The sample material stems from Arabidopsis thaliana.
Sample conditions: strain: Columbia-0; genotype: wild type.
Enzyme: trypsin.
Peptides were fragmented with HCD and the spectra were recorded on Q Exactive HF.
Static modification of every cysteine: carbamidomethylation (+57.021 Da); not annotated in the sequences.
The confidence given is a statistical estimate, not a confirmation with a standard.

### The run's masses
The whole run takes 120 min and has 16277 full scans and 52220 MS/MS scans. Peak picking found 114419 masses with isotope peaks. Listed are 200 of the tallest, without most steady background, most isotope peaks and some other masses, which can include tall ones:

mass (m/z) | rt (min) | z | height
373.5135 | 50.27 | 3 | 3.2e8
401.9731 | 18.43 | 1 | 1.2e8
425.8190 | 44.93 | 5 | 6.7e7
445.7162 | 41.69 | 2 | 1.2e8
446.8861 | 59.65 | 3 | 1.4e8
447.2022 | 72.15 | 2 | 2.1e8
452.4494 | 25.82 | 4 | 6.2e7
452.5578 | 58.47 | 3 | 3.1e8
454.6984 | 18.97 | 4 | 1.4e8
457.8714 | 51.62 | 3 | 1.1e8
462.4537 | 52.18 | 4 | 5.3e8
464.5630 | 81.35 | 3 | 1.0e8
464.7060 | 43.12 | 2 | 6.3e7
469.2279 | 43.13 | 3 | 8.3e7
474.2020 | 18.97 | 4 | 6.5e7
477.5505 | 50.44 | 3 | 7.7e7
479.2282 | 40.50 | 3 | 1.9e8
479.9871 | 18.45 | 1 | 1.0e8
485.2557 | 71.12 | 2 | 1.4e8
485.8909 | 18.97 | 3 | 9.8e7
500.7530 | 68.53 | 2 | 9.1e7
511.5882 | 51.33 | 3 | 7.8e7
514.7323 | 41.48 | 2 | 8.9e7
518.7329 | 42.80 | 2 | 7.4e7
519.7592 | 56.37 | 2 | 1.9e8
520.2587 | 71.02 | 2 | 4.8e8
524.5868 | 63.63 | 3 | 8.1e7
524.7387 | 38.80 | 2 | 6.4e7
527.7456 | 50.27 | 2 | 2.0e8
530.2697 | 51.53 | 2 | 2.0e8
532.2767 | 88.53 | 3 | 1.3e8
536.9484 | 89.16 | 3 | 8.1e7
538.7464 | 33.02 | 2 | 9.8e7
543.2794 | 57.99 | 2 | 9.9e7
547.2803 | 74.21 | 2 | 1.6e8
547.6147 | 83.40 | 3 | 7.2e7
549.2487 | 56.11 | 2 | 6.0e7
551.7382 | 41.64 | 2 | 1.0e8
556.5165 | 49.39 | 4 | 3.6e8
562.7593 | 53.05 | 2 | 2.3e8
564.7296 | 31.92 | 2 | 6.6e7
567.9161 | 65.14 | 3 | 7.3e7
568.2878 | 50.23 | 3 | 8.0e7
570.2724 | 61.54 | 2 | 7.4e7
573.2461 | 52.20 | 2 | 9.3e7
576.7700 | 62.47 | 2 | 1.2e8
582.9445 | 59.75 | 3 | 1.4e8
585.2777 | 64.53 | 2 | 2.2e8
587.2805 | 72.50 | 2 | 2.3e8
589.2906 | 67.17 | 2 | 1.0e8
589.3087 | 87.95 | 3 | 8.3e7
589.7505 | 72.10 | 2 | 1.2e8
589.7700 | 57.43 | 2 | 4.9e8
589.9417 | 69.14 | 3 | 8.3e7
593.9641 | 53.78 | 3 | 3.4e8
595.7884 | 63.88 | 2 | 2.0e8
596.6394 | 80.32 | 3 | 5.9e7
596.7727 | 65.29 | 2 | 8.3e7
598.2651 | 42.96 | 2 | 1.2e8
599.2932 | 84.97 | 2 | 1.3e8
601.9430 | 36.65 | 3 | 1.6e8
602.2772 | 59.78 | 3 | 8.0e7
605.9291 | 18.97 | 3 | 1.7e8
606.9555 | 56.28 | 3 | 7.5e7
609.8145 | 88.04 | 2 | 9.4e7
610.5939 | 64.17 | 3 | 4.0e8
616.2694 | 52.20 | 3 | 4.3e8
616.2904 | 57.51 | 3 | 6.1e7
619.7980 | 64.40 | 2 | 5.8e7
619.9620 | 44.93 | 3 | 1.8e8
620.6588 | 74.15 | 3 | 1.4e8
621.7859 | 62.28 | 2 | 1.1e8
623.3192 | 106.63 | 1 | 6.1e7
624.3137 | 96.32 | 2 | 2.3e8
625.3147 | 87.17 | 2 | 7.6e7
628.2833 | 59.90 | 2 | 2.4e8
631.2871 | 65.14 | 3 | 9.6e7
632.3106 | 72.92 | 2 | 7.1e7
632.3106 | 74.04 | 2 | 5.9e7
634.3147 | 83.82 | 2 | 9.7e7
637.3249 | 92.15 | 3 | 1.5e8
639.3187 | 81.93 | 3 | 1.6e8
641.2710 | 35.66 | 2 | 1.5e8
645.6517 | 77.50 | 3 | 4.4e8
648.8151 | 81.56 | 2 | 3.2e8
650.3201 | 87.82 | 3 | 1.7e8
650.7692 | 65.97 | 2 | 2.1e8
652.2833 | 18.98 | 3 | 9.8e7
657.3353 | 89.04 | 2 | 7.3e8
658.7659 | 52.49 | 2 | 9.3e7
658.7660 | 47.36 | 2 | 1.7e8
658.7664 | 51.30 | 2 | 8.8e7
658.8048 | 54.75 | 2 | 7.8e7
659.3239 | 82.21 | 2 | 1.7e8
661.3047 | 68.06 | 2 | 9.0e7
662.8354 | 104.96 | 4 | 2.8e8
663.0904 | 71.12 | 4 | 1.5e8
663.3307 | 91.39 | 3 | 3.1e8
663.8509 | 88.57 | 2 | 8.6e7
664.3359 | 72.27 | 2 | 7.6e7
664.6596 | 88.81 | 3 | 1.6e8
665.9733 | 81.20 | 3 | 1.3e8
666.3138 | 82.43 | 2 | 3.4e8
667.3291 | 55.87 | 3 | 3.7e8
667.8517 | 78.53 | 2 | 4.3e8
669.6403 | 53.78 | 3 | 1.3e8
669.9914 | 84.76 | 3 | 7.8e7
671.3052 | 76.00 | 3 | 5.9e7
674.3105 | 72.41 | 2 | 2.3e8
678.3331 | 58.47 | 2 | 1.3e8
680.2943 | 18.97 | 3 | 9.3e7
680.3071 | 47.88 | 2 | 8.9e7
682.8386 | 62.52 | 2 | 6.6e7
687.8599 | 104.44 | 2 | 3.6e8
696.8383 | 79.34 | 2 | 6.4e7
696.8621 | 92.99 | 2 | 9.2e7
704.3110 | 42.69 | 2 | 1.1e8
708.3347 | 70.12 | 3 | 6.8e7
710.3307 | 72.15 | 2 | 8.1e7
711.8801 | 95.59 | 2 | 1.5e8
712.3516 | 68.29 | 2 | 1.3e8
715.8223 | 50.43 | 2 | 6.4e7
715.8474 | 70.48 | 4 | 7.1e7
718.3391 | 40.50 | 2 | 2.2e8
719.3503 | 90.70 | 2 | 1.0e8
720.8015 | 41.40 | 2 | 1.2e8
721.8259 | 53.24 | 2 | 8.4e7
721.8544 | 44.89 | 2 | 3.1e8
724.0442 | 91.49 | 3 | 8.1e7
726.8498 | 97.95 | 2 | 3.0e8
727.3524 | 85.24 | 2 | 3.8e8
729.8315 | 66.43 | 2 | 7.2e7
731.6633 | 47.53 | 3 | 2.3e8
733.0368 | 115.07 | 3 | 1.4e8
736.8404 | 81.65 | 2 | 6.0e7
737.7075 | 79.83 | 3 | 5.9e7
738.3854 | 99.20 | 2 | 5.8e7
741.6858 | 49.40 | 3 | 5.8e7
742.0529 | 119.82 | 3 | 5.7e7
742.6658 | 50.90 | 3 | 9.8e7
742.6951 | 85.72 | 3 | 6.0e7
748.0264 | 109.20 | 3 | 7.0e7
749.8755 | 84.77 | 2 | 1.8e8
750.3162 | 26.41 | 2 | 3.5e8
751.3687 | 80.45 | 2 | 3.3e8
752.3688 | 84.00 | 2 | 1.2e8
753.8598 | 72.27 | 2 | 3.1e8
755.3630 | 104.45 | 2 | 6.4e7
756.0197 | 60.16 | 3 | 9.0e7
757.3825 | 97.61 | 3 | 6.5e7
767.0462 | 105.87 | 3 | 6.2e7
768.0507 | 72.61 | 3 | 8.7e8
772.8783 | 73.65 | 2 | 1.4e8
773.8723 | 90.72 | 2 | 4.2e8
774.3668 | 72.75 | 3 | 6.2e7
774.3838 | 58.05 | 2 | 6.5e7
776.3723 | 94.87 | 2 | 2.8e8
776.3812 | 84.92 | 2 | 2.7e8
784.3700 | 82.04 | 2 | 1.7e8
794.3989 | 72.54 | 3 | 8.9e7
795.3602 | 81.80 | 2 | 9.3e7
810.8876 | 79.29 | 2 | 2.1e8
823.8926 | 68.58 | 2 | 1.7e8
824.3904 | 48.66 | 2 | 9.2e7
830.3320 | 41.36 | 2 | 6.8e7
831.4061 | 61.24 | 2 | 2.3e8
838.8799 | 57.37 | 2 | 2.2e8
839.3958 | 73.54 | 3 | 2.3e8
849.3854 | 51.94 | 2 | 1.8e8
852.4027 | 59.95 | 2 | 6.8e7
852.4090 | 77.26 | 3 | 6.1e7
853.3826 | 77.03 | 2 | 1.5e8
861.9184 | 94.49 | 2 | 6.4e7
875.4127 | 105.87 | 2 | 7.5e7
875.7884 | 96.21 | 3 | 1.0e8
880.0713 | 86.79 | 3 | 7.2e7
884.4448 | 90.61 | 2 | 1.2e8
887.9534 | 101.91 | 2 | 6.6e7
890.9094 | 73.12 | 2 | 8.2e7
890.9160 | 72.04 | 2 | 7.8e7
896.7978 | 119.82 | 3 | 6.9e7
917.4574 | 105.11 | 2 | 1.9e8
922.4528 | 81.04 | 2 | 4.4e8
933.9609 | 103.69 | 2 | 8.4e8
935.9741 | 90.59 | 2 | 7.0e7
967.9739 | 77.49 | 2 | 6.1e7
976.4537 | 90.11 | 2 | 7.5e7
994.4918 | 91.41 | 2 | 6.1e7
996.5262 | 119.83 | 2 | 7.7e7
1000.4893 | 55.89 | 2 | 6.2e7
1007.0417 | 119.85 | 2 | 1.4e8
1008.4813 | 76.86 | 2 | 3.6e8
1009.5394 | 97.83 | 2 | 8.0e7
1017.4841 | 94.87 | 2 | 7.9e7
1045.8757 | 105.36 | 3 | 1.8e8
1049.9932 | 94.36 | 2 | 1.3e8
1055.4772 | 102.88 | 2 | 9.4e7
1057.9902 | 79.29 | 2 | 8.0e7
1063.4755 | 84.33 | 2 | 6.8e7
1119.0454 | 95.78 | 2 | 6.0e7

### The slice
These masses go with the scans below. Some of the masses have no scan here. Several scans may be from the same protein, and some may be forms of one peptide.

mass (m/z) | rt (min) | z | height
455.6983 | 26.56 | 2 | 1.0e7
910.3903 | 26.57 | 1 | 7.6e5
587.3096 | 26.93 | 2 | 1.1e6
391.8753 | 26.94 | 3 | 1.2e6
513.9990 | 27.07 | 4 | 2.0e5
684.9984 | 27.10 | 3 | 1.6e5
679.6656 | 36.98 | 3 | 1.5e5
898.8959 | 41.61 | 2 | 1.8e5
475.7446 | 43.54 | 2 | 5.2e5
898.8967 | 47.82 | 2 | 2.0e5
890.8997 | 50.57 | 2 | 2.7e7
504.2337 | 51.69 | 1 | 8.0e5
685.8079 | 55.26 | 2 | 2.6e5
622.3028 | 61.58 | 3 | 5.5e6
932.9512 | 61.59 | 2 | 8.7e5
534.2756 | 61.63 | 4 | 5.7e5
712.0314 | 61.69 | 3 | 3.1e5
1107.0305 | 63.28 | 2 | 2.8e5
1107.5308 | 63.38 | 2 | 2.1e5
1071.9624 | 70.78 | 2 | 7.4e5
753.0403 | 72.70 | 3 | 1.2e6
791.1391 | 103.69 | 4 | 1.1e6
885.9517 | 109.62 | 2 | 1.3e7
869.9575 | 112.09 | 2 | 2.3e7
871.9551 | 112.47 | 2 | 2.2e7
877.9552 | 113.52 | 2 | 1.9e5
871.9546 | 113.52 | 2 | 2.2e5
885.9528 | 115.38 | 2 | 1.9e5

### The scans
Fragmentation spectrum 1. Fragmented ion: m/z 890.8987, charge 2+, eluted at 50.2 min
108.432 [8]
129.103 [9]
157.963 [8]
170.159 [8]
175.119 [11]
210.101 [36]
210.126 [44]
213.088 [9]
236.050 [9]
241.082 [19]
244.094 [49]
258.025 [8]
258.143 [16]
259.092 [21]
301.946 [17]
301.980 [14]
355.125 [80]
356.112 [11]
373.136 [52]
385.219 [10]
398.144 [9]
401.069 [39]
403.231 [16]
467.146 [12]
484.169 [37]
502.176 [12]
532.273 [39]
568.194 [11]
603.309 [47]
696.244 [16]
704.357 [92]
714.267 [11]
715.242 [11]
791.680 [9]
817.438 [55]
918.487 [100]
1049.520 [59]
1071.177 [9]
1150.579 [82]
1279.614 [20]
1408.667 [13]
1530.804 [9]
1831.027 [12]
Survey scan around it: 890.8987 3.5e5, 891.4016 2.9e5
Match: EENEETMTLTAEQQK
Probability correct: 0.99
Protein: hypothetical protein (AT9943_LOCUS12349, A0A7G2ETK8)
Peak labels: [(129.10, "y1-H2O"), (241.08, "b2-H2O"), (244.09, "EN internal"), (258.14, "y2-NH3"), (259.09, "b2"), (355.13, "b3-H2O"), (356.11, "b3-NH3"), (373.14, "b3"), (385.22, "y3-H2O"), (403.23, "y3"), (484.17, "b4-H2O"), (502.18, "b4"), (532.27, "y4"), (603.31, "y5"), (704.36, "y6"), (714.27, "b6-H2O"), (715.24, "b6-NH3"), (817.44, "y7"), (918.49, "y8"), (1049.52, "y9"), (1150.58, "y10"), (1279.61, "y11"), (1408.67, "y12")]

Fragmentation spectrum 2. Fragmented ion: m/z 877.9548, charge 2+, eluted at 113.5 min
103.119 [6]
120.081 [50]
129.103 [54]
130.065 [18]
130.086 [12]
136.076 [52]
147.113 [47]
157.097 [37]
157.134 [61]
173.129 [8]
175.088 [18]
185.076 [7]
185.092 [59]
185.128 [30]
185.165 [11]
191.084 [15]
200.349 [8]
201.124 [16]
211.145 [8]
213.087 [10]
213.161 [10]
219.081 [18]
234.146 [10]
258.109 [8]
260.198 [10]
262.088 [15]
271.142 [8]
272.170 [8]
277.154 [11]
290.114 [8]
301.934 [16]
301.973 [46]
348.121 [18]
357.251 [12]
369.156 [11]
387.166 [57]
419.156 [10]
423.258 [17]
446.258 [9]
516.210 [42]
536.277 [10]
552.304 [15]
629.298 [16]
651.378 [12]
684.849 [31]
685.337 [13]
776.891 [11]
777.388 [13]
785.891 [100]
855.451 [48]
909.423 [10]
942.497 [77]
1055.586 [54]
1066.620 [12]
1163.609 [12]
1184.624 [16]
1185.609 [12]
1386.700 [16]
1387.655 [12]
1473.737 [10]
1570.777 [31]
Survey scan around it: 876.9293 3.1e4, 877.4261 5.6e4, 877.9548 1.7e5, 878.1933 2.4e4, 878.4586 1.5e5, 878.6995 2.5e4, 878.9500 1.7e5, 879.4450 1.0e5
Match: AIPSW(ox)ELSGFVEYIK
Probability correct: 0.90
Protein: BIIDXI-like protein At5g11420 (At5g11420, Q9LYE7)
Peak labels: [(120.08, "imm(F)"), (129.10, "y1-H2O"), (130.09, "y1-NH3"), (136.08, "imm(Y)"), (147.11, "y1"), (157.10, "PS-CO internal"), (157.13, "a2"), (173.13, "LS-CO internal"), (185.09, "PS internal"), (185.13, "b2"), (201.12, "LS internal"), (211.15, "IP internal"), (260.20, "y2"), (277.15, "YI internal"), (290.11, "SW(ox) internal"), (369.16, "PSW(ox)-H2O internal"), (387.17, "PSW(ox) internal"), (419.16, "SW(ox)E internal"), (423.26, "y3"), (516.21, "PSW(ox)E internal"), (552.30, "y4"), (629.30, "PSW(ox)EL internal"), (651.38, "y5"), (684.85, "y11-H2O²⁺"), (685.34, "y11-NH3²⁺"), (776.89, "y13-H2O²⁺"), (777.39, "y13-NH3²⁺"), (785.89, "y13²⁺"), (855.45, "y7"), (942.50, "y8"), (1055.59, "y9"), (1184.62, "y10"), (1185.61, "b11-H2O"), (1386.70, "y11"), (1473.74, "y12"), (1570.78, "y13")]

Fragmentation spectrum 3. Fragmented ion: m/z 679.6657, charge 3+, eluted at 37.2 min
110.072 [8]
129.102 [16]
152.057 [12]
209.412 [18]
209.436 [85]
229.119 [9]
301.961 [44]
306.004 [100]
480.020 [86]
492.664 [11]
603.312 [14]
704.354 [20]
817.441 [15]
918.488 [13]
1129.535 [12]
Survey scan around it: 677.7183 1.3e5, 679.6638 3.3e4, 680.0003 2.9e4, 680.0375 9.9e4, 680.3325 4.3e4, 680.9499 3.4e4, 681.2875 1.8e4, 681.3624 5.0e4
Against scan 1, this peptide measures about 256.19 Da heavier. Recurring here: scan 1's y5, y6, y7 and y8.
Match: KKEENEETMTLTAEQQK
Probability correct: 0.90
Protein: hypothetical protein (AT9943_LOCUS12349, A0A7G2ETK8)
Peak labels: [(129.10, "b2²⁺"), (603.31, "y5"), (704.35, "y6"), (817.44, "y7"), (918.49, "y8")]

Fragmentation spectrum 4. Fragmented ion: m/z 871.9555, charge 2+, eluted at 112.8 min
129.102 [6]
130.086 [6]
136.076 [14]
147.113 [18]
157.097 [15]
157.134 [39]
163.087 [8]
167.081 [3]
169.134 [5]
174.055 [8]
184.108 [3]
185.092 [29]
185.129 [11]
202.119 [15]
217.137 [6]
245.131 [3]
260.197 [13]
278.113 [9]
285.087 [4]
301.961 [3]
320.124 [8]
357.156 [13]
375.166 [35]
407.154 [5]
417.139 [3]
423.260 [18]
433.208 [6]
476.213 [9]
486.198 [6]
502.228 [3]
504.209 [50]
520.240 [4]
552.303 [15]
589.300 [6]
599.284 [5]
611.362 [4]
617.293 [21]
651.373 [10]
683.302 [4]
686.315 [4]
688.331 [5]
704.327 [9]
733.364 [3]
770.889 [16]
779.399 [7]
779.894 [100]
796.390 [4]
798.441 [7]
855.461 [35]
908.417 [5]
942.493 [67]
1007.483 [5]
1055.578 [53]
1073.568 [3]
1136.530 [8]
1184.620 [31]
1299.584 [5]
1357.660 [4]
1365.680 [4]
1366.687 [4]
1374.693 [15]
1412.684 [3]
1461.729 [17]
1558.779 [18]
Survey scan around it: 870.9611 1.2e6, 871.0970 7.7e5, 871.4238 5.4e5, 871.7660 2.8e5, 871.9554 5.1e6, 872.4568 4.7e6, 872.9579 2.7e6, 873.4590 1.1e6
Compared with scan 2, the neutral mass is about 12.00 Da lighter. The peaks in common include that scan's y2, y3, y4, y5, y7, y8, y9 and y10. Shifted by that mass, divided by the ion's charge: that scan's y11 to 1374.69, y12 to 1461.73, y13 to 1558.78, y13²⁺ to 779.89.
Match: AIPSW(kyn)ELSGFVEYIK
Probability correct: 0.90
Protein: BIIDXI-like protein At5g11420 (At5g11420, Q9LYE7)
Peak labels: [(129.10, "y1-H2O"), (130.09, "y1-NH3"), (136.08, "imm(Y)"), (147.11, "y1"), (157.10, "PS-CO internal"), (157.13, "a2"), (167.08, "PS-H2O internal"), (185.09, "PS internal"), (185.13, "b2"), (260.20, "y2"), (278.11, "SW(kyn) internal"), (320.12, "W(kyn)E internal"), (357.16, "PSW(kyn)-H2O internal"), (375.17, "PSW(kyn) internal"), (407.15, "SW(kyn)E internal"), (423.26, "y3"), (433.21, "W(kyn)EL internal"), (504.21, "PSW(kyn)E internal"), (520.24, "SW(kyn)EL internal"), (552.30, "y4"), (617.29, "PSW(kyn)EL internal"), (651.37, "y5"), (688.33, "b6"), (704.33, "PSW(kyn)ELS internal"), (770.89, "y13-H2O²⁺"), (779.89, "y13²⁺"), (798.44, "y6"), (855.46, "y7"), (942.49, "y8"), (1055.58, "y9"), (1184.62, "y10"), (1357.66, "y11-NH3"), (1374.69, "y11"), (1461.73, "y12"), (1558.78, "y13")]

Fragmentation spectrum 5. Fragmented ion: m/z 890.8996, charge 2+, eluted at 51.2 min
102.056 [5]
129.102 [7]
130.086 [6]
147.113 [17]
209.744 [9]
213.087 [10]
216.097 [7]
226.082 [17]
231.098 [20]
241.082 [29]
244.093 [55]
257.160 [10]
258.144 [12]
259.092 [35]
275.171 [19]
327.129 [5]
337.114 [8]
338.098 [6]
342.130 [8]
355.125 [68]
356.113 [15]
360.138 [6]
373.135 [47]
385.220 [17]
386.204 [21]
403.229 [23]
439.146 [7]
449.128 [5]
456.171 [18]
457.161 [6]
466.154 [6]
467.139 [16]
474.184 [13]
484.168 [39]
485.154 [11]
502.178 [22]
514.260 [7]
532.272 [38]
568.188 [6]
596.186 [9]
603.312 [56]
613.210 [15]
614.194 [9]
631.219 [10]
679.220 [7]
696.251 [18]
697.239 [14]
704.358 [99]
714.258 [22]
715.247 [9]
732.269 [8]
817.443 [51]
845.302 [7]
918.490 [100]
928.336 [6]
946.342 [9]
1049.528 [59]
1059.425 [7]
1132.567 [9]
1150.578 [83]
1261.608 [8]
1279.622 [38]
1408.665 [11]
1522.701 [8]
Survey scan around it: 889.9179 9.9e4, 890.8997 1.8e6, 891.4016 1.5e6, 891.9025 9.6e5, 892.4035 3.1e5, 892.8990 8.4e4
The same precursor as scan 1. Shared peaks include scan 1's y5, y6, y7, y8, y9, y10, y11 and y12.
Match: EENEETMTLTAEQQK
Probability correct: 0.99
Protein: hypothetical protein (AT9943_LOCUS12349, A0A7G2ETK8)
Peak labels: [(102.06, "a1"), (129.10, "y1-H2O"), (130.09, "y1-NH3"), (147.11, "y1"), (216.10, "EN-CO internal"), (226.08, "EN-H2O internal"), (231.10, "a2"), (241.08, "b2-H2O"), (244.09, "EN internal"), (257.16, "y2-H2O"), (258.14, "y2-NH3"), (259.09, "b2"), (275.17, "y2"), (342.13, "EET-H2O internal"), (355.13, "b3-H2O"), (360.14, "EET internal"), (373.14, "b3"), (385.22, "y3-H2O"), (386.20, "y3-NH3"), (403.23, "y3"), (474.18, "a4"), (484.17, "b4-H2O"), (485.15, "b4-NH3"), (502.18, "b4"), (514.26, "y4-H2O"), (532.27, "y4"), (603.31, "y5"), (613.21, "b5-H2O"), (614.19, "b5-NH3"), (631.22, "b5"), (704.36, "y6"), (714.26, "b6-H2O"), (715.25, "b6-NH3"), (732.27, "b6"), (817.44, "y7"), (845.30, "b7-H2O"), (918.49, "y8"), (946.34, "b8-H2O"), (1049.53, "y9"), (1059.43, "b9-H2O"), (1132.57, "y10-H2O"), (1150.58, "y10"), (1261.61, "y11-H2O"), (1279.62, "y11"), (1408.67, "y12"), (1522.70, "y13")]

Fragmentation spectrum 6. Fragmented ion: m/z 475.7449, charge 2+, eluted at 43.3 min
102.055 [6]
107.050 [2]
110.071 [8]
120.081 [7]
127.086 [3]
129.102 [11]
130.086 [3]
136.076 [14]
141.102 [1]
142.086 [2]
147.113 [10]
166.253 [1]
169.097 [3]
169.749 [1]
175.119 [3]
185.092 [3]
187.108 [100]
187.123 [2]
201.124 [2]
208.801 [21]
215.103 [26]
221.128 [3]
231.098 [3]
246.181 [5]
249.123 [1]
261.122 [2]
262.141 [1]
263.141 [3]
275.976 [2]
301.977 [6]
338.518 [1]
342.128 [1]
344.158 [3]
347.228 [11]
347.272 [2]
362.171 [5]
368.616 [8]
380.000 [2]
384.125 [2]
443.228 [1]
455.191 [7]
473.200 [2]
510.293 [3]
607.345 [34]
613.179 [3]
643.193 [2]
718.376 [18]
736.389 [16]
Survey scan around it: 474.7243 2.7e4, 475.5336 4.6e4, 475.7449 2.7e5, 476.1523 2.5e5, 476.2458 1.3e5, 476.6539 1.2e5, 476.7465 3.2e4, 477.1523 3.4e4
Match: DVEPYTVK
Probability correct: 0.99
Protein: hypothetical protein (AT9943_LOCUS12349, A0A7G2ETK8)
Peak labels: [(102.06, "imm(E)"), (129.10, "y1-H2O"), (130.09, "y1-NH3"), (136.08, "imm(Y)"), (147.11, "y1"), (187.11, "a2"), (201.12, "TV internal"), (215.10, "b2"), (246.18, "y2"), (261.12, "PY internal"), (344.16, "PYT-H2O internal"), (347.23, "y3"), (362.17, "PYT internal"), (510.29, "y4"), (607.35, "y5"), (718.38, "y6-H2O"), (736.39, "y6")]

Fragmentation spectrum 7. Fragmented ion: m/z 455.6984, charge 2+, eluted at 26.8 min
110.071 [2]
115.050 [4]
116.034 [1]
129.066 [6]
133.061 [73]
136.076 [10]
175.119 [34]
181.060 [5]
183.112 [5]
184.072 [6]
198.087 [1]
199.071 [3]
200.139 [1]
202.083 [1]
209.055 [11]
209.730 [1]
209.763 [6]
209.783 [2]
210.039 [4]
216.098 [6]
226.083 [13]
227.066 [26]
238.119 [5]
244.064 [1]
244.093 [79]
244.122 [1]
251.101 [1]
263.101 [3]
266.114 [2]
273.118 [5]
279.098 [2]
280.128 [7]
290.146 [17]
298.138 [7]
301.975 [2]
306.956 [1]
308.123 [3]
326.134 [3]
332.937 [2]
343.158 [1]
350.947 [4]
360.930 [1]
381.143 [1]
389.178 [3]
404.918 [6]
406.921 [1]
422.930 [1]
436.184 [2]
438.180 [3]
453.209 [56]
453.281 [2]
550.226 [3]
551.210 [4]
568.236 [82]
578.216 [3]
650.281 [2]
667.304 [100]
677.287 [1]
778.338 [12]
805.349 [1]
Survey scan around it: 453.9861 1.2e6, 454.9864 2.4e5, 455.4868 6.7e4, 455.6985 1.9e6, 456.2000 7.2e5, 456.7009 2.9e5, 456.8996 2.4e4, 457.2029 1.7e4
Match: DQVDYDR
Probability correct: 0.99
Protein: a variant or close relative of hypothetical protein (AT9943_LOCUS12349, A0A7G2ETK8)
Peak labels: [(136.08, "imm(Y)"), (175.12, "y1"), (216.10, "a2"), (226.08, "b2-H2O"), (227.07, "b2-NH3"), (244.09, "b2"), (251.10, "DY-CO internal"), (273.12, "y2-NH3"), (279.10, "DY internal"), (290.15, "y2"), (326.13, "b3-NH3"), (343.16, "b3"), (389.18, "y6-H2O²⁺"), (436.18, "y3-NH3"), (453.21, "y3"), (550.23, "y4-H2O"), (551.21, "y4-NH3"), (568.24, "y4"), (650.28, "y5-NH3"), (667.30, "y5"), (778.34, "y6-NH3")]

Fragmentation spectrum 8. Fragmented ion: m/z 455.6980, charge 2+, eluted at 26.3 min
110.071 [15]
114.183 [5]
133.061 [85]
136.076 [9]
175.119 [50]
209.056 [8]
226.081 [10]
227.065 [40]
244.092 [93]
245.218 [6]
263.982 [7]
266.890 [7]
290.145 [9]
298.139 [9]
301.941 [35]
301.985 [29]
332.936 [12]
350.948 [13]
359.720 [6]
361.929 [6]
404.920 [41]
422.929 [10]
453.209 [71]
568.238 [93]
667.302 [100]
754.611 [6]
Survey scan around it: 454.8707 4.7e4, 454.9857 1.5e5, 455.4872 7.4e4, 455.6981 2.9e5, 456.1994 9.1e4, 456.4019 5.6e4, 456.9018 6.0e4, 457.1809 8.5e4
Same precursor as scan 7. The peaks in common include scan 7's b2, y1, y2, y3, y4 and y5.
Match: DQVDYDR
Probability correct: 0.99
Protein: a variant or close relative of hypothetical protein (AT9943_LOCUS12349, A0A7G2ETK8)
Peak labels: [(136.08, "imm(Y)"), (175.12, "y1"), (226.08, "b2-H2O"), (227.07, "b2-NH3"), (244.09, "b2"), (290.15, "y2"), (453.21, "y3"), (568.24, "y4"), (667.30, "y5")]

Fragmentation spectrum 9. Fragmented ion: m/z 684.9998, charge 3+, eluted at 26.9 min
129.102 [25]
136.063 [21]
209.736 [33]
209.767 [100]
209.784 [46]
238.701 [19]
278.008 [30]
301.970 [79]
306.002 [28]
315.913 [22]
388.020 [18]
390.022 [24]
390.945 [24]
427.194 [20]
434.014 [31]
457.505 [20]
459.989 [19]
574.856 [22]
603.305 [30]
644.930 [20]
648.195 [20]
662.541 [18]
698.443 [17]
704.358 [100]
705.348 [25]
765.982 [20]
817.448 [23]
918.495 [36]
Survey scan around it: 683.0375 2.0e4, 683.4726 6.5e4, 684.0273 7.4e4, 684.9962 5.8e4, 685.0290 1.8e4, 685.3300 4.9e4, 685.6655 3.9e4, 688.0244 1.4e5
Relative to scan 3, this peptide measures about 16.00 Da heavier. The peaks in common include scan 3's b2²⁺, y5, y6, y7 and y8.
Match: KKEENEETM(ox)TLTAEQQK
Probability correct: 0.90
Protein: hypothetical protein (AT9943_LOCUS12349, A0A7G2ETK8)
Peak labels: [(129.10, "b2²⁺"), (603.31, "y5"), (704.36, "y6"), (817.45, "y7"), (918.50, "y8")]

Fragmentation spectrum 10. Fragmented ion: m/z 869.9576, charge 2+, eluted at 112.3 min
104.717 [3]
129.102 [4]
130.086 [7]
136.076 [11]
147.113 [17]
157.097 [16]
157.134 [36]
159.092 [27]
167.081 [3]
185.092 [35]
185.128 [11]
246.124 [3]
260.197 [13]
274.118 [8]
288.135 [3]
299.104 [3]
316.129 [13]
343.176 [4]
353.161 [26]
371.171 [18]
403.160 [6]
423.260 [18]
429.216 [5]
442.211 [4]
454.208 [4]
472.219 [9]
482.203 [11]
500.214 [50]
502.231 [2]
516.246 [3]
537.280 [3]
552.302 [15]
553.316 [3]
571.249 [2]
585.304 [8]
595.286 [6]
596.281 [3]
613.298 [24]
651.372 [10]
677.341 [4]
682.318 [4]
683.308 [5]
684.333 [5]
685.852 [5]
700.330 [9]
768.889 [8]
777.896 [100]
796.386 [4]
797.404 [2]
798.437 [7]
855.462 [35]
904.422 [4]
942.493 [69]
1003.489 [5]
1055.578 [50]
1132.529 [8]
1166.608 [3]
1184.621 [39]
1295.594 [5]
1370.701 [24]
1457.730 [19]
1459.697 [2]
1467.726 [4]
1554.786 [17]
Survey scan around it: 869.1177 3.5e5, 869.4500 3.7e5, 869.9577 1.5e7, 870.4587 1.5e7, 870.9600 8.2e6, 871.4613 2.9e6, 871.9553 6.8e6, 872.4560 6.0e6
Compared with scan 4, the neutral mass is about 4.00 Da lighter. The peaks in common include scan 4's y3, y4, y5, y6, y7, y8, y9 and y10. Moved by the same mass, divided by the ion's charge: scan 4's b6 to 684.33, y11 to 1370.70, y12 to 1457.73, y13 to 1554.79, y13²⁺ to 777.90.
Match: AIPSWELSGFVEYIK
Probability correct: 0.99
Protein: BIIDXI-like protein At5g11420 (At5g11420, Q9LYE7)
Peak labels: [(129.10, "y1-H2O"), (130.09, "y1-NH3"), (136.08, "imm(Y)"), (147.11, "y1"), (157.10, "PS-CO internal"), (157.13, "a2"), (159.09, "imm(W)"), (167.08, "PS-H2O internal"), (185.09, "PS internal"), (185.13, "b2"), (246.12, "SW-CO internal"), (260.20, "y2"), (274.12, "SW internal"), (288.14, "WE-CO internal"), (316.13, "WE internal"), (353.16, "PSW-H2O internal"), (371.17, "PSW internal"), (403.16, "SWE internal"), (423.26, "y3"), (429.22, "WEL internal"), (500.21, "PSWE internal"), (516.25, "SWEL internal"), (537.28, "b5-H2O"), (552.30, "y4"), (613.30, "PSWEL internal"), (651.37, "y5"), (677.34, "y11-NH3²⁺"), (684.33, "b6"), (685.85, "y11²⁺"), (700.33, "PSWELS internal"), (768.89, "y13-H2O²⁺"), (777.90, "y13²⁺"), (798.44, "y6"), (855.46, "y7"), (942.49, "y8"), (1055.58, "y9"), (1166.61, "y10-H2O"), (1184.62, "y10"), (1370.70, "y11"), (1457.73, "y12"), (1554.79, "y13")]

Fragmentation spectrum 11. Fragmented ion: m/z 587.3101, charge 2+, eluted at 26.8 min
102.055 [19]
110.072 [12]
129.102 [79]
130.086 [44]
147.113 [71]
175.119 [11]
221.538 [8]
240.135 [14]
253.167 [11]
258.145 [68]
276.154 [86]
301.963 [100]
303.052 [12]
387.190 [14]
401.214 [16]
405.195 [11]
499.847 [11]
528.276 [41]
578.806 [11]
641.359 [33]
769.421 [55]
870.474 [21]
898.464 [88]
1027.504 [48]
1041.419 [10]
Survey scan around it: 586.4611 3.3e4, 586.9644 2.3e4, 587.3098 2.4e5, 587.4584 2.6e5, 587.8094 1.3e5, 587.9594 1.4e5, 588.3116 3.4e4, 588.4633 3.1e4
Match: IREEIQEEK
Probability correct: 0.99
Protein: hypothetical protein (AT9943_LOCUS12349, A0A7G2ETK8)
Peak labels: [(102.06, "imm(E)"), (129.10, "y1-H2O"), (130.09, "y1-NH3"), (147.11, "y1"), (253.17, "b2-NH3"), (258.15, "y2-H2O"), (276.15, "y2"), (387.19, "y3-H2O"), (405.20, "y3"), (528.28, "b4"), (641.36, "b5"), (769.42, "b6"), (898.46, "b7"), (1027.50, "b8")]

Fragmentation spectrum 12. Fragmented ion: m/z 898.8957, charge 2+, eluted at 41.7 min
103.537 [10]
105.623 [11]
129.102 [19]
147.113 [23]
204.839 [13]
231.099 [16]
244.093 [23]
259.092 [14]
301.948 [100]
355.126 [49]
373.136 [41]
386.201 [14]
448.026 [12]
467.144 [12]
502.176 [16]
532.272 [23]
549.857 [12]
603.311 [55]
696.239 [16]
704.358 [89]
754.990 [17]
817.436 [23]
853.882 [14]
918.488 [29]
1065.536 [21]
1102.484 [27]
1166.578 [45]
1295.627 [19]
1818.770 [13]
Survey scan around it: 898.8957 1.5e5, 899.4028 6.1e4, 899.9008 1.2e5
Against scan 5, the neutral mass is about 15.99 Da heavier. The peaks in common include that scan's b3, b4, y1, y4, y5, y6, y7 and y8. Shifted by that mass: that scan's y9 to 1065.54, y10 to 1166.58, y11 to 1295.63.
Match: EENEETM(ox)TLTAEQQK
Probability correct: 0.99
Protein: hypothetical protein (AT9943_LOCUS12349, A0A7G2ETK8)
Peak labels: [(129.10, "y1-H2O"), (147.11, "y1"), (231.10, "a2"), (244.09, "EN internal"), (259.09, "b2"), (355.13, "b3-H2O"), (373.14, "b3"), (386.20, "y3-NH3"), (502.18, "b4"), (532.27, "y4"), (603.31, "y5"), (704.36, "y6"), (817.44, "y7"), (918.49, "y8"), (1065.54, "y9"), (1166.58, "y10"), (1295.63, "y11")]

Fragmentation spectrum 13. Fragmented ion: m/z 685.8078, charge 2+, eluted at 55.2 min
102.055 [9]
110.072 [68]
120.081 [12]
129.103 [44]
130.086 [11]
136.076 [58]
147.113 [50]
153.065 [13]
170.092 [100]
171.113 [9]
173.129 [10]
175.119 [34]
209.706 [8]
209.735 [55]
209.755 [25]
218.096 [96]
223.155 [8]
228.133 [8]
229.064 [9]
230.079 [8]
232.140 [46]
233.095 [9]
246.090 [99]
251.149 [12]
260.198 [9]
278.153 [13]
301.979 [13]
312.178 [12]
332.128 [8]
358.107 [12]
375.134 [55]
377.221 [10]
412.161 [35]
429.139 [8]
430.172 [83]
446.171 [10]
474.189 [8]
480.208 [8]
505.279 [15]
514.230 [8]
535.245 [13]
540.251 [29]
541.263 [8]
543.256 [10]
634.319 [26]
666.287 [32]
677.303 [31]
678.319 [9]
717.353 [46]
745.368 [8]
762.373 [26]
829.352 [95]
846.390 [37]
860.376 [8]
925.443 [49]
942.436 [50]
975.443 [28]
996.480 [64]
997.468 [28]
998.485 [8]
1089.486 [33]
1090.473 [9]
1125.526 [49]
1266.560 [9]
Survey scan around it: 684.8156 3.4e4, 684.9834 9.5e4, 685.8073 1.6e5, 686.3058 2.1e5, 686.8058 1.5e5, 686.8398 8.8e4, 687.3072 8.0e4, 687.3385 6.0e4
Match: NMEAYQEQVMK
Probability correct: 0.99
Protein: hypothetical protein (AT9943_LOCUS12349, A0A7G2ETK8)
Peak labels: [(102.06, "imm(E)"), (129.10, "y1-H2O"), (130.09, "y1-NH3"), (136.08, "imm(Y)"), (147.11, "y1"), (218.10, "a2"), (229.06, "b2-NH3"), (246.09, "b2"), (278.15, "y2"), (332.13, "MEA internal"), (358.11, "b3-NH3"), (375.13, "b3"), (377.22, "y3"), (429.14, "b4-NH3"), (446.17, "b4"), (505.28, "y4"), (634.32, "y5"), (762.37, "y6"), (925.44, "y7"), (996.48, "y8"), (1125.53, "y9")]

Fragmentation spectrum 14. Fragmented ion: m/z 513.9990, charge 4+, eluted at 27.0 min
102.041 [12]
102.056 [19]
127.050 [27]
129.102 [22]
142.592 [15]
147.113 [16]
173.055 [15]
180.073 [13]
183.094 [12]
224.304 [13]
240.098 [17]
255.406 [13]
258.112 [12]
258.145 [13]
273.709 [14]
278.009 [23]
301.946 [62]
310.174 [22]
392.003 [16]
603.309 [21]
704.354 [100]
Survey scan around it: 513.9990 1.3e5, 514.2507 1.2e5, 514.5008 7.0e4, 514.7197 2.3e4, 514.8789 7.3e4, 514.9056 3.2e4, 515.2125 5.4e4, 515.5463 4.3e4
The same neutral mass as scan 9, in a different charge state and at about the same time. Shared peaks include scan 9's b2²⁺, y5 and y6.
Match: KKEENEETM(ox)TLTAEQQK
Probability correct: 0.90
Protein: hypothetical protein (AT9943_LOCUS12349, A0A7G2ETK8)
Peak labels: [(102.06, "imm(E)"), (129.10, "b2²⁺"), (147.11, "y1"), (258.15, "b4²⁺"), (603.31, "y5"), (704.35, "y6")]

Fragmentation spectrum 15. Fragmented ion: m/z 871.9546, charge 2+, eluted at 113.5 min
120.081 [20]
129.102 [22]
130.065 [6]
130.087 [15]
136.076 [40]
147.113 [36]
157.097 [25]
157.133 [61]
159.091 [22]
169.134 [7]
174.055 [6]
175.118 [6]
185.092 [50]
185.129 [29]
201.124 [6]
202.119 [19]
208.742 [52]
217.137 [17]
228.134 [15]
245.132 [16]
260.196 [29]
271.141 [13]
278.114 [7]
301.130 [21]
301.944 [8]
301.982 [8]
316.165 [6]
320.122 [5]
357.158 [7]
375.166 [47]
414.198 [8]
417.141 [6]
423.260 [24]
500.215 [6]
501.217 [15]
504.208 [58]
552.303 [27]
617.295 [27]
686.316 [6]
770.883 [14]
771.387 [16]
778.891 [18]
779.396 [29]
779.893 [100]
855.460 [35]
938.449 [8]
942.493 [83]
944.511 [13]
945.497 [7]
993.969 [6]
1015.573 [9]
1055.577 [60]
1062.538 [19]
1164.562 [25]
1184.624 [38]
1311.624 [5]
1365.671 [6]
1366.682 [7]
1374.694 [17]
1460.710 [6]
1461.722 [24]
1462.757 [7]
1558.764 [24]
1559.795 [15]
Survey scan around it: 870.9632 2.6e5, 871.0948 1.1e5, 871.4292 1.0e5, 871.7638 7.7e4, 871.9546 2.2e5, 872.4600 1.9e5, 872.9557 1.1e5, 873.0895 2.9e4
The same precursor as scan 4. The peaks in common include that scan's y4, y7, y8, y9, y10, y11, y12 and y13²⁺.
Match: AIPSW(kyn)ELSGFVEYIK
Probability correct: 0.90
Protein: BIIDXI-like protein At5g11420 (At5g11420, Q9LYE7)
Peak labels: [(120.08, "imm(F)"), (129.10, "y1-H2O"), (130.09, "y1-NH3"), (136.08, "imm(Y)"), (147.11, "y1"), (157.10, "PS-CO internal"), (157.13, "a2"), (159.09, "imm(W)"), (185.09, "PS internal"), (185.13, "b2"), (201.12, "LS internal"), (260.20, "y2"), (278.11, "SW(kyn) internal"), (320.12, "W(kyn)E internal"), (357.16, "PSW(kyn)-H2O internal"), (375.17, "PSW(kyn) internal"), (423.26, "y3"), (504.21, "PSW(kyn)E internal"), (552.30, "y4"), (617.30, "PSW(kyn)EL internal"), (770.88, "y13-H2O²⁺"), (771.39, "y13-NH3²⁺"), (779.89, "y13²⁺"), (855.46, "y7"), (942.49, "y8"), (1055.58, "y9"), (1184.62, "y10"), (1374.69, "y11"), (1461.72, "y12")]

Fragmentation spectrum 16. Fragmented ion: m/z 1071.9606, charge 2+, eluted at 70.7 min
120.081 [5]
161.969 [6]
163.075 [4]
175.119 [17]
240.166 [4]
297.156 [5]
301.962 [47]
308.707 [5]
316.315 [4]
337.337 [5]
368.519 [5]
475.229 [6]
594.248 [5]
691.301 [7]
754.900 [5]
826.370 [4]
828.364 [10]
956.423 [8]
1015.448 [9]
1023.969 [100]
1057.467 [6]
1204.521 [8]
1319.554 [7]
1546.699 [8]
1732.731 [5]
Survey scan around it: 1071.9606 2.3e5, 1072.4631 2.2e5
Match: no reliable match

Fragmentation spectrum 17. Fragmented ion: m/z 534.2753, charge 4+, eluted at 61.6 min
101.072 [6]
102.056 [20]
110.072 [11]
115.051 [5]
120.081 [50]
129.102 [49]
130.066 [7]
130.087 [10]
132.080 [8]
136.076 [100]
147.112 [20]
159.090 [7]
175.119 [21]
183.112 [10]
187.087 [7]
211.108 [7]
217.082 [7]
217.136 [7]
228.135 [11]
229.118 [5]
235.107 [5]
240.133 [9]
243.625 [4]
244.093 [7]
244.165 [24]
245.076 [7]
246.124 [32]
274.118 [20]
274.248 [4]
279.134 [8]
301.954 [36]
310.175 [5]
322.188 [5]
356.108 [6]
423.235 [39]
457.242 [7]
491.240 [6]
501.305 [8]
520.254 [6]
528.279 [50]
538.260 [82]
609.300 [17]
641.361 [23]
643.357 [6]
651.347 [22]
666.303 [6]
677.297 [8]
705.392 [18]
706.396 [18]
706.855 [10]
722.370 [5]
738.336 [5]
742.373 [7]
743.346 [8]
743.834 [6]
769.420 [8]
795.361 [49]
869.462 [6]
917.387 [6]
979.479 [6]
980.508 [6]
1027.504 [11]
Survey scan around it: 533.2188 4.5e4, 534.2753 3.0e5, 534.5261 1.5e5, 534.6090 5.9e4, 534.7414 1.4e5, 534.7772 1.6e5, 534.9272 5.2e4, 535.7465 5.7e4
Against scan 11, the neutral mass is about 960.47 Da heavier. Recurring here: that scan's b4, b5, b6 and b8.
Match: IREEIQEEKQEAIDTFR
Probability correct: 0.99
Protein: hypothetical protein (AT9943_LOCUS12349, A0A7G2ETK8)
Peak labels: [(101.07, "imm(Q)"), (102.06, "imm(E)"), (120.08, "imm(F)"), (175.12, "y1"), (322.19, "y2"), (423.24, "y3"), (457.24, "KQEA internal"), (520.25, "y4-H2O"), (528.28, "b4"), (538.26, "y4"), (641.36, "b5"), (651.35, "y5"), (706.86, "b11²⁺"), (742.37, "b12²⁺"), (769.42, "b6"), (979.48, "y8"), (1027.50, "b8")]

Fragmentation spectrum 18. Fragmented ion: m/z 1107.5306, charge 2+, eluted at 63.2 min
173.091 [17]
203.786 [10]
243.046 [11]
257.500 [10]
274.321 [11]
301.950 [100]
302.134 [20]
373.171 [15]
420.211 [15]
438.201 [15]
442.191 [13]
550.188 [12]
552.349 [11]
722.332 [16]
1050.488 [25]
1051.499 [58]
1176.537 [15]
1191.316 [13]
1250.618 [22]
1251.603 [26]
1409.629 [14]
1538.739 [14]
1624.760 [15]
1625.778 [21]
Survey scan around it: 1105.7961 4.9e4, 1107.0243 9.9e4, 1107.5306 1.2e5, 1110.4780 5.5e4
Match: TAEASQSSSLTVTQVEEETSK at M+2
Probability correct: 0.85
Protein: hypothetical protein (AT9943_LOCUS12349, A0A7G2ETK8)
Peak labels: [(173.09, "b2"), (302.13, "b3"), (373.17, "b4"), (442.19, "b5-H2O"), (722.33, "y6"), (1050.49, "y9"), (1051.50, "y9 iso1"), (1250.62, "y11"), (1624.76, "y15")]

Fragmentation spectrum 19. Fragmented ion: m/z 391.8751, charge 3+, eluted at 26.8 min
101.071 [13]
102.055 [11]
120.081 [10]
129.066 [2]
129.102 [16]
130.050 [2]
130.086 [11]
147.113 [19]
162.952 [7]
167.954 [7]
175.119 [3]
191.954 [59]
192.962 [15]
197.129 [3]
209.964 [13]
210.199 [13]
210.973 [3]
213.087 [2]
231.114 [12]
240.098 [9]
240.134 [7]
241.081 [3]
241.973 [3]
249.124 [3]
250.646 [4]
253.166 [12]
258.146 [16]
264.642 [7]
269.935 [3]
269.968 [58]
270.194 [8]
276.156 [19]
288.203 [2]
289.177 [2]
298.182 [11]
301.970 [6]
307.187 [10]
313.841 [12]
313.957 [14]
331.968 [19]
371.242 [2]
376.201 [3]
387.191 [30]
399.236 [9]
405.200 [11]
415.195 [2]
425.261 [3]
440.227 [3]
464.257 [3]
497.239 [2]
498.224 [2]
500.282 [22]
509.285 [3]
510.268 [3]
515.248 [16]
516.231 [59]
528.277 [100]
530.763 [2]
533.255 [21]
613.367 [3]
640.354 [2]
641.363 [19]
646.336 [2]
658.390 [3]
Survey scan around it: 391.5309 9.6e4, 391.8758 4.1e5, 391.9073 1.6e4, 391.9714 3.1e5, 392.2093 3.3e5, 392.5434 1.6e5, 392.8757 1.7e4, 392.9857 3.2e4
Same neutral mass as scan 11, at another charge and at about the same time. Recurring here: that scan's b4, b5, y1, y2 and y3.
Match: IREEIQEEK
Probability correct: 0.99
Protein: hypothetical protein (AT9943_LOCUS12349, A0A7G2ETK8)
Peak labels: [(101.07, "imm(Q)"), (102.06, "imm(E)"), (129.10, "y1-H2O"), (130.09, "y1-NH3"), (147.11, "y1"), (253.17, "b2-NH3"), (258.15, "y2-H2O"), (264.64, "b4²⁺"), (270.19, "b2"), (276.16, "y2"), (371.24, "a3"), (387.19, "y3-H2O"), (399.24, "b3"), (405.20, "y3"), (415.20, "REE internal"), (500.28, "a4"), (510.27, "b4-H2O"), (515.25, "y4-H2O"), (516.23, "y4-NH3"), (528.28, "b4"), (530.76, "y8²⁺"), (533.26, "y4"), (613.37, "a5"), (641.36, "b5"), (646.34, "y5")]

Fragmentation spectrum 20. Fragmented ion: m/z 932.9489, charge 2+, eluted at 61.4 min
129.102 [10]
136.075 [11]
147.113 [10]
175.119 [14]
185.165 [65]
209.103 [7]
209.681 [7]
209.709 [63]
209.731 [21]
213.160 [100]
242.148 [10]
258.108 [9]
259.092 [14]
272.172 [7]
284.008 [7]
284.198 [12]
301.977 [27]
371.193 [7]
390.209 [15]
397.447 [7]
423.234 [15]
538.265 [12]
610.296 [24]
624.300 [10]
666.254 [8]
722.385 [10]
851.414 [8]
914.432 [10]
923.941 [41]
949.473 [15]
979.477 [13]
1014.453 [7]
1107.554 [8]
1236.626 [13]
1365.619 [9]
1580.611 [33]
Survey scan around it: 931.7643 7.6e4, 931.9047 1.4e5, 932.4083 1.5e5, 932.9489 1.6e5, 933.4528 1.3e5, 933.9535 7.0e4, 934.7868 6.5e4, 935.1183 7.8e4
Against scan 17, this peptide measures about 269.19 Da lighter. Shared peaks include that scan's y1, y3, y4 and y8. Moved by the same mass: scan 17's b4 to 259.09 (b2 here).
Match: EEIQEEKQEAIDTFR
Probability correct: 0.99
Protein: hypothetical protein (AT9943_LOCUS12349, A0A7G2ETK8)
Peak labels: [(175.12, "y1"), (259.09, "b2"), (371.19, "EIQ internal"), (423.23, "y3"), (538.27, "y4"), (610.30, "y10-NH3²⁺"), (722.39, "y6"), (851.41, "y7"), (923.94, "parent-H2O²⁺"), (979.48, "y8"), (1236.63, "y10")]

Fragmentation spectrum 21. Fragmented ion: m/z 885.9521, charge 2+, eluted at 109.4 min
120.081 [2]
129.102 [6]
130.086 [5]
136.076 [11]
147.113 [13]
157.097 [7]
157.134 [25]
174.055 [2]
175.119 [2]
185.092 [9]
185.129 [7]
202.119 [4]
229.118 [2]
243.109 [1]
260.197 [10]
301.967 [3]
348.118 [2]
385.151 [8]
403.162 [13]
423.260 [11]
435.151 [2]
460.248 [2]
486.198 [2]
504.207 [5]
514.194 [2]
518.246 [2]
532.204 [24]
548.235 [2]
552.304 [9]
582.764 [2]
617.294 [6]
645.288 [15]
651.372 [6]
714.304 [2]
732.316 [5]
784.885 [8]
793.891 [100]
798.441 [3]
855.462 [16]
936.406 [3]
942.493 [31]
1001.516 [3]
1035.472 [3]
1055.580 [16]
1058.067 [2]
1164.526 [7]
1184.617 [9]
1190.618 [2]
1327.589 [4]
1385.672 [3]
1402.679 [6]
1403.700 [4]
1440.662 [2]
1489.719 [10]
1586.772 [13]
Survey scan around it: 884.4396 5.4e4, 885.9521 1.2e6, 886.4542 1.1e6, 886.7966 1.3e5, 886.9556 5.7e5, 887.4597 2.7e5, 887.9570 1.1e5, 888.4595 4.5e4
Against scan 10, the neutral mass is about 31.99 Da heavier. Recurring here: scan 10's y3, y4, y5, y6, y7, y8, y9 and y10. Shifted by that mass, divided by the ion's charge: that scan's y11 to 1402.68, y12 to 1489.72, y13 to 1586.77, y13²⁺ to 793.89.
Match: AIPSW(diox)ELSGFVEYIK
Probability correct: 0.90
Protein: BIIDXI-like protein At5g11420 (At5g11420, Q9LYE7)
Peak labels: [(120.08, "imm(F)"), (129.10, "y1-H2O"), (130.09, "y1-NH3"), (136.08, "imm(Y)"), (147.11, "y1"), (157.10, "PS-CO internal"), (157.13, "a2"), (185.09, "PS internal"), (185.13, "b2"), (229.12, "VE internal"), (260.20, "y2"), (348.12, "W(diox)E internal"), (385.15, "PSW(diox)-H2O internal"), (403.16, "PSW(diox) internal"), (423.26, "y3"), (435.15, "SW(diox)E internal"), (532.20, "PSW(diox)E internal"), (548.24, "SW(diox)EL internal"), (552.30, "y4"), (645.29, "PSW(diox)EL internal"), (651.37, "y5"), (732.32, "PSW(diox)ELS internal"), (784.89, "y13-H2O²⁺"), (793.89, "y13²⁺"), (798.44, "y6"), (855.46, "y7"), (942.49, "y8"), (1055.58, "y9"), (1184.62, "y10"), (1385.67, "y11-NH3"), (1402.68, "y11"), (1489.72, "y12"), (1586.77, "y13")]

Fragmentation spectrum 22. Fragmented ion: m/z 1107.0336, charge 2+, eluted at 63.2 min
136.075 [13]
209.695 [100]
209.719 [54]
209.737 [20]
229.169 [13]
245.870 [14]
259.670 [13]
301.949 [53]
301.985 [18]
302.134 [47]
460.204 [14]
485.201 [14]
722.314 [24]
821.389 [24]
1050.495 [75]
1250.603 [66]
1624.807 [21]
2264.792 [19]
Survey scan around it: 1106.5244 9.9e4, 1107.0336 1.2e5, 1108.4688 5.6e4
Match: TAEASQSSSLTVTQVEEETSK at M+1
Probability correct: 0.90
Protein: hypothetical protein (AT9943_LOCUS12349, A0A7G2ETK8)
Peak labels: [(302.13, "b3"), (460.20, "b5"), (722.31, "y6"), (821.39, "y7"), (1050.50, "y9"), (1250.60, "y11"), (1624.81, "y15")]

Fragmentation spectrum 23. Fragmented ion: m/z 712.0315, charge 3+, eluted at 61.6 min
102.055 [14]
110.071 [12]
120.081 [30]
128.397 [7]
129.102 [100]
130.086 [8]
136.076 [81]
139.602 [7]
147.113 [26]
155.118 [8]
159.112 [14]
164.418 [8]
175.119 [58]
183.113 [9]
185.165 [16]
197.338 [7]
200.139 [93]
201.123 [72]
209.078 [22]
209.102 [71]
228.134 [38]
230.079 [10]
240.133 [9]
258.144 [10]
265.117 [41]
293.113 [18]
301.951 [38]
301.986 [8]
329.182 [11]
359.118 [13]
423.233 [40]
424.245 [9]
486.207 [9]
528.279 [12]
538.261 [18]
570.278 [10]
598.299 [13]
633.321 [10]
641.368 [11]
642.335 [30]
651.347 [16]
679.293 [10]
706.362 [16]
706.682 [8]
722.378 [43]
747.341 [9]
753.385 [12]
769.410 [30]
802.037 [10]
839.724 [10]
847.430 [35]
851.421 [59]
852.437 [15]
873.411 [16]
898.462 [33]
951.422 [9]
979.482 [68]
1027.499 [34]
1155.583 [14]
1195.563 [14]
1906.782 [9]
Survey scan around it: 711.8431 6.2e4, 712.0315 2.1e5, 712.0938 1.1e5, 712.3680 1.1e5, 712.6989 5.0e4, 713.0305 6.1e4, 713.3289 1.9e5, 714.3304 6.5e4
Same neutral mass as scan 17, at another charge and at about the same time. The peaks in common include scan 17's b5, b6, b8, y1, y3, y4, y5 and y8.
Match: IREEIQEEKQEAIDTFR
Probability correct: 0.99
Protein: hypothetical protein (AT9943_LOCUS12349, A0A7G2ETK8)
Peak labels: [(102.06, "imm(E)"), (120.08, "imm(F)"), (175.12, "y1"), (423.23, "y3"), (528.28, "b4"), (538.26, "y4"), (633.32, "b10-H2O²⁺"), (641.37, "b5"), (642.34, "b10²⁺"), (651.35, "y5"), (706.36, "parent-NH3³⁺"), (722.38, "y6"), (769.41, "b6"), (847.43, "b14-H2O²⁺"), (851.42, "y7"), (898.46, "b7"), (979.48, "y8"), (1027.50, "b8"), (1155.58, "b9")]

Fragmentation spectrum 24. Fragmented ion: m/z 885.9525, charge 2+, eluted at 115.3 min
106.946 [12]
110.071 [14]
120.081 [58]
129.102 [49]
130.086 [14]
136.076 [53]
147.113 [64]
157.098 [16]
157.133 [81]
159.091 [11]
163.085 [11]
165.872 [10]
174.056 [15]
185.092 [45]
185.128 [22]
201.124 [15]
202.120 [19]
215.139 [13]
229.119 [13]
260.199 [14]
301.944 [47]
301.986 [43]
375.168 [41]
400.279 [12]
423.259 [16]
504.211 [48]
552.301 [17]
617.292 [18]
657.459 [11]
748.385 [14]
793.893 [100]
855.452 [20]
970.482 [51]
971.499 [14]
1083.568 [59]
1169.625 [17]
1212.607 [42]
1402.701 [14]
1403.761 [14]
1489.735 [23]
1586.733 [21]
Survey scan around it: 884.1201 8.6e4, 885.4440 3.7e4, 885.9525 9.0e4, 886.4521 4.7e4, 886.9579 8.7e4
Same precursor as scan 21, but 6 min later. Shared peaks include scan 21's y1, y2, y3, y4, y7, y11, y12 and y13²⁺.
Match: AIPSW(diox)ELSGFVEYIK
Probability correct: 0.85
Protein: BIIDXI-like protein At5g11420 (At5g11420, Q9LYE7)
Peak labels: [(120.08, "imm(F)"), (129.10, "y1-H2O"), (130.09, "y1-NH3"), (136.08, "imm(Y)"), (147.11, "y1"), (157.10, "PS-CO internal"), (157.13, "a2"), (159.09, "imm(W)"), (185.09, "PS internal"), (185.13, "b2"), (201.12, "LS internal"), (229.12, "VE internal"), (260.20, "y2"), (423.26, "y3"), (552.30, "y4"), (793.89, "y13²⁺"), (855.45, "y7"), (1402.70, "y11"), (1489.74, "y12")]

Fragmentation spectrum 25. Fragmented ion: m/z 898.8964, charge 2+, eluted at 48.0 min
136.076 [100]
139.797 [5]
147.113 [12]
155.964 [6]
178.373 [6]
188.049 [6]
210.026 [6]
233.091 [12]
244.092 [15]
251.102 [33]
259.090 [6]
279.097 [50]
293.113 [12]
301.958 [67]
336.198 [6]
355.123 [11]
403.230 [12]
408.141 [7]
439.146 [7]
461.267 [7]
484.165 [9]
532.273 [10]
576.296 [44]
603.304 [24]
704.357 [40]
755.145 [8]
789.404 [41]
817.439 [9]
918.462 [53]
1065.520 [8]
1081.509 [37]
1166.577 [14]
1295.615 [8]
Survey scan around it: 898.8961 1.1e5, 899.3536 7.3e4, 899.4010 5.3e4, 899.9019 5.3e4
The same precursor as scan 12, but 6 min later. The peaks in common include that scan's y1, y4, y5, y6, y7, y9, y10 and y11.
Match: EENEETM(ox)TLTAEQQK
Probability correct: 0.99
Protein: hypothetical protein (AT9943_LOCUS12349, A0A7G2ETK8)
Peak labels: [(147.11, "y1"), (259.09, "b2"), (355.12, "b3-H2O"), (403.23, "y3"), (484.17, "b4-H2O"), (532.27, "y4"), (603.30, "y5"), (704.36, "y6"), (817.44, "y7"), (1065.52, "y9"), (1166.58, "y10"), (1295.62, "y11")]

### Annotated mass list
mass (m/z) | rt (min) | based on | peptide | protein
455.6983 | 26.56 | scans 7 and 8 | DQVDYDR | a variant or close relative of hypothetical protein (A0A7G2ETK8)
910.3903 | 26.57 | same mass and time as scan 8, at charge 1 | DQVDYDR | a variant or close relative of hypothetical protein (A0A7G2ETK8)
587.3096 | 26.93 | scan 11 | IREEIQEEK | hypothetical protein (A0A7G2ETK8)
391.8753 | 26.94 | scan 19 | IREEIQEEK | hypothetical protein (A0A7G2ETK8)
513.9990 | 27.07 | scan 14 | KKEENEETM(ox)TLTAEQQK | hypothetical protein (A0A7G2ETK8)
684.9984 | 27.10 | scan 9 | KKEENEETM(ox)TLTAEQQK | hypothetical protein (A0A7G2ETK8)
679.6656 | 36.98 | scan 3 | KKEENEETMTLTAEQQK | hypothetical protein (A0A7G2ETK8)
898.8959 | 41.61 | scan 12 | EENEETM(ox)TLTAEQQK | hypothetical protein (A0A7G2ETK8)
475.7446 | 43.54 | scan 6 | DVEPYTVK | hypothetical protein (A0A7G2ETK8)
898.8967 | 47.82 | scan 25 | EENEETM(ox)TLTAEQQK | hypothetical protein (A0A7G2ETK8)
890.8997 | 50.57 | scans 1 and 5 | EENEETMTLTAEQQK | hypothetical protein (A0A7G2ETK8)
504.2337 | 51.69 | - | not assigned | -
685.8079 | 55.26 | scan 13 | NMEAYQEQVMK | hypothetical protein (A0A7G2ETK8)
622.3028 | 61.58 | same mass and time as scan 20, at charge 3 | EEIQEEKQEAIDTFR | hypothetical protein (A0A7G2ETK8)
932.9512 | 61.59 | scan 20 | EEIQEEKQEAIDTFR | hypothetical protein (A0A7G2ETK8)
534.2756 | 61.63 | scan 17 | IREEIQEEKQEAIDTFR | hypothetical protein (A0A7G2ETK8)
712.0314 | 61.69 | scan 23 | IREEIQEEKQEAIDTFR | hypothetical protein (A0A7G2ETK8)
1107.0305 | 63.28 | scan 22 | TAEASQSSSLTVTQVEEETSK at M+1 | hypothetical protein (A0A7G2ETK8)
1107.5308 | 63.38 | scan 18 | TAEASQSSSLTVTQVEEETSK at M+2 | hypothetical protein (A0A7G2ETK8)
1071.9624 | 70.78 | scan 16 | not assigned | -
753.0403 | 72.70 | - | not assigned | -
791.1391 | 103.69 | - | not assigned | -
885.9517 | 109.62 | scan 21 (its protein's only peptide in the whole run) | AIPSW(diox)ELSGFVEYIK | At5g11420 (rests on one peptide)
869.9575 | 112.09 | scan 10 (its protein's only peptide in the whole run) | AIPSWELSGFVEYIK | At5g11420 (rests on one peptide)
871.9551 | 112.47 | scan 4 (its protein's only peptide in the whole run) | AIPSW(kyn)ELSGFVEYIK | At5g11420 (rests on one peptide)
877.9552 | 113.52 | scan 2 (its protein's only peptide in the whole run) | AIPSW(ox)ELSGFVEYIK | At5g11420 (rests on one peptide)
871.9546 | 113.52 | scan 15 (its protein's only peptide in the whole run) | AIPSW(kyn)ELSGFVEYIK | At5g11420 (rests on one peptide)
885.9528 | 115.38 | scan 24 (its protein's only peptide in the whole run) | AIPSW(diox)ELSGFVEYIK | At5g11420 (rests on one peptide)

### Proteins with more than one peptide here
- Scans 1, 3, 5, 6, 7, 8, 9, 11, 12, 13, 14, 17, 18, 19, 20, 22, 23 and 25: 9 peptides of hypothetical protein (AT9943_LOCUS12349, A0A7G2ETK8) or of its close relatives.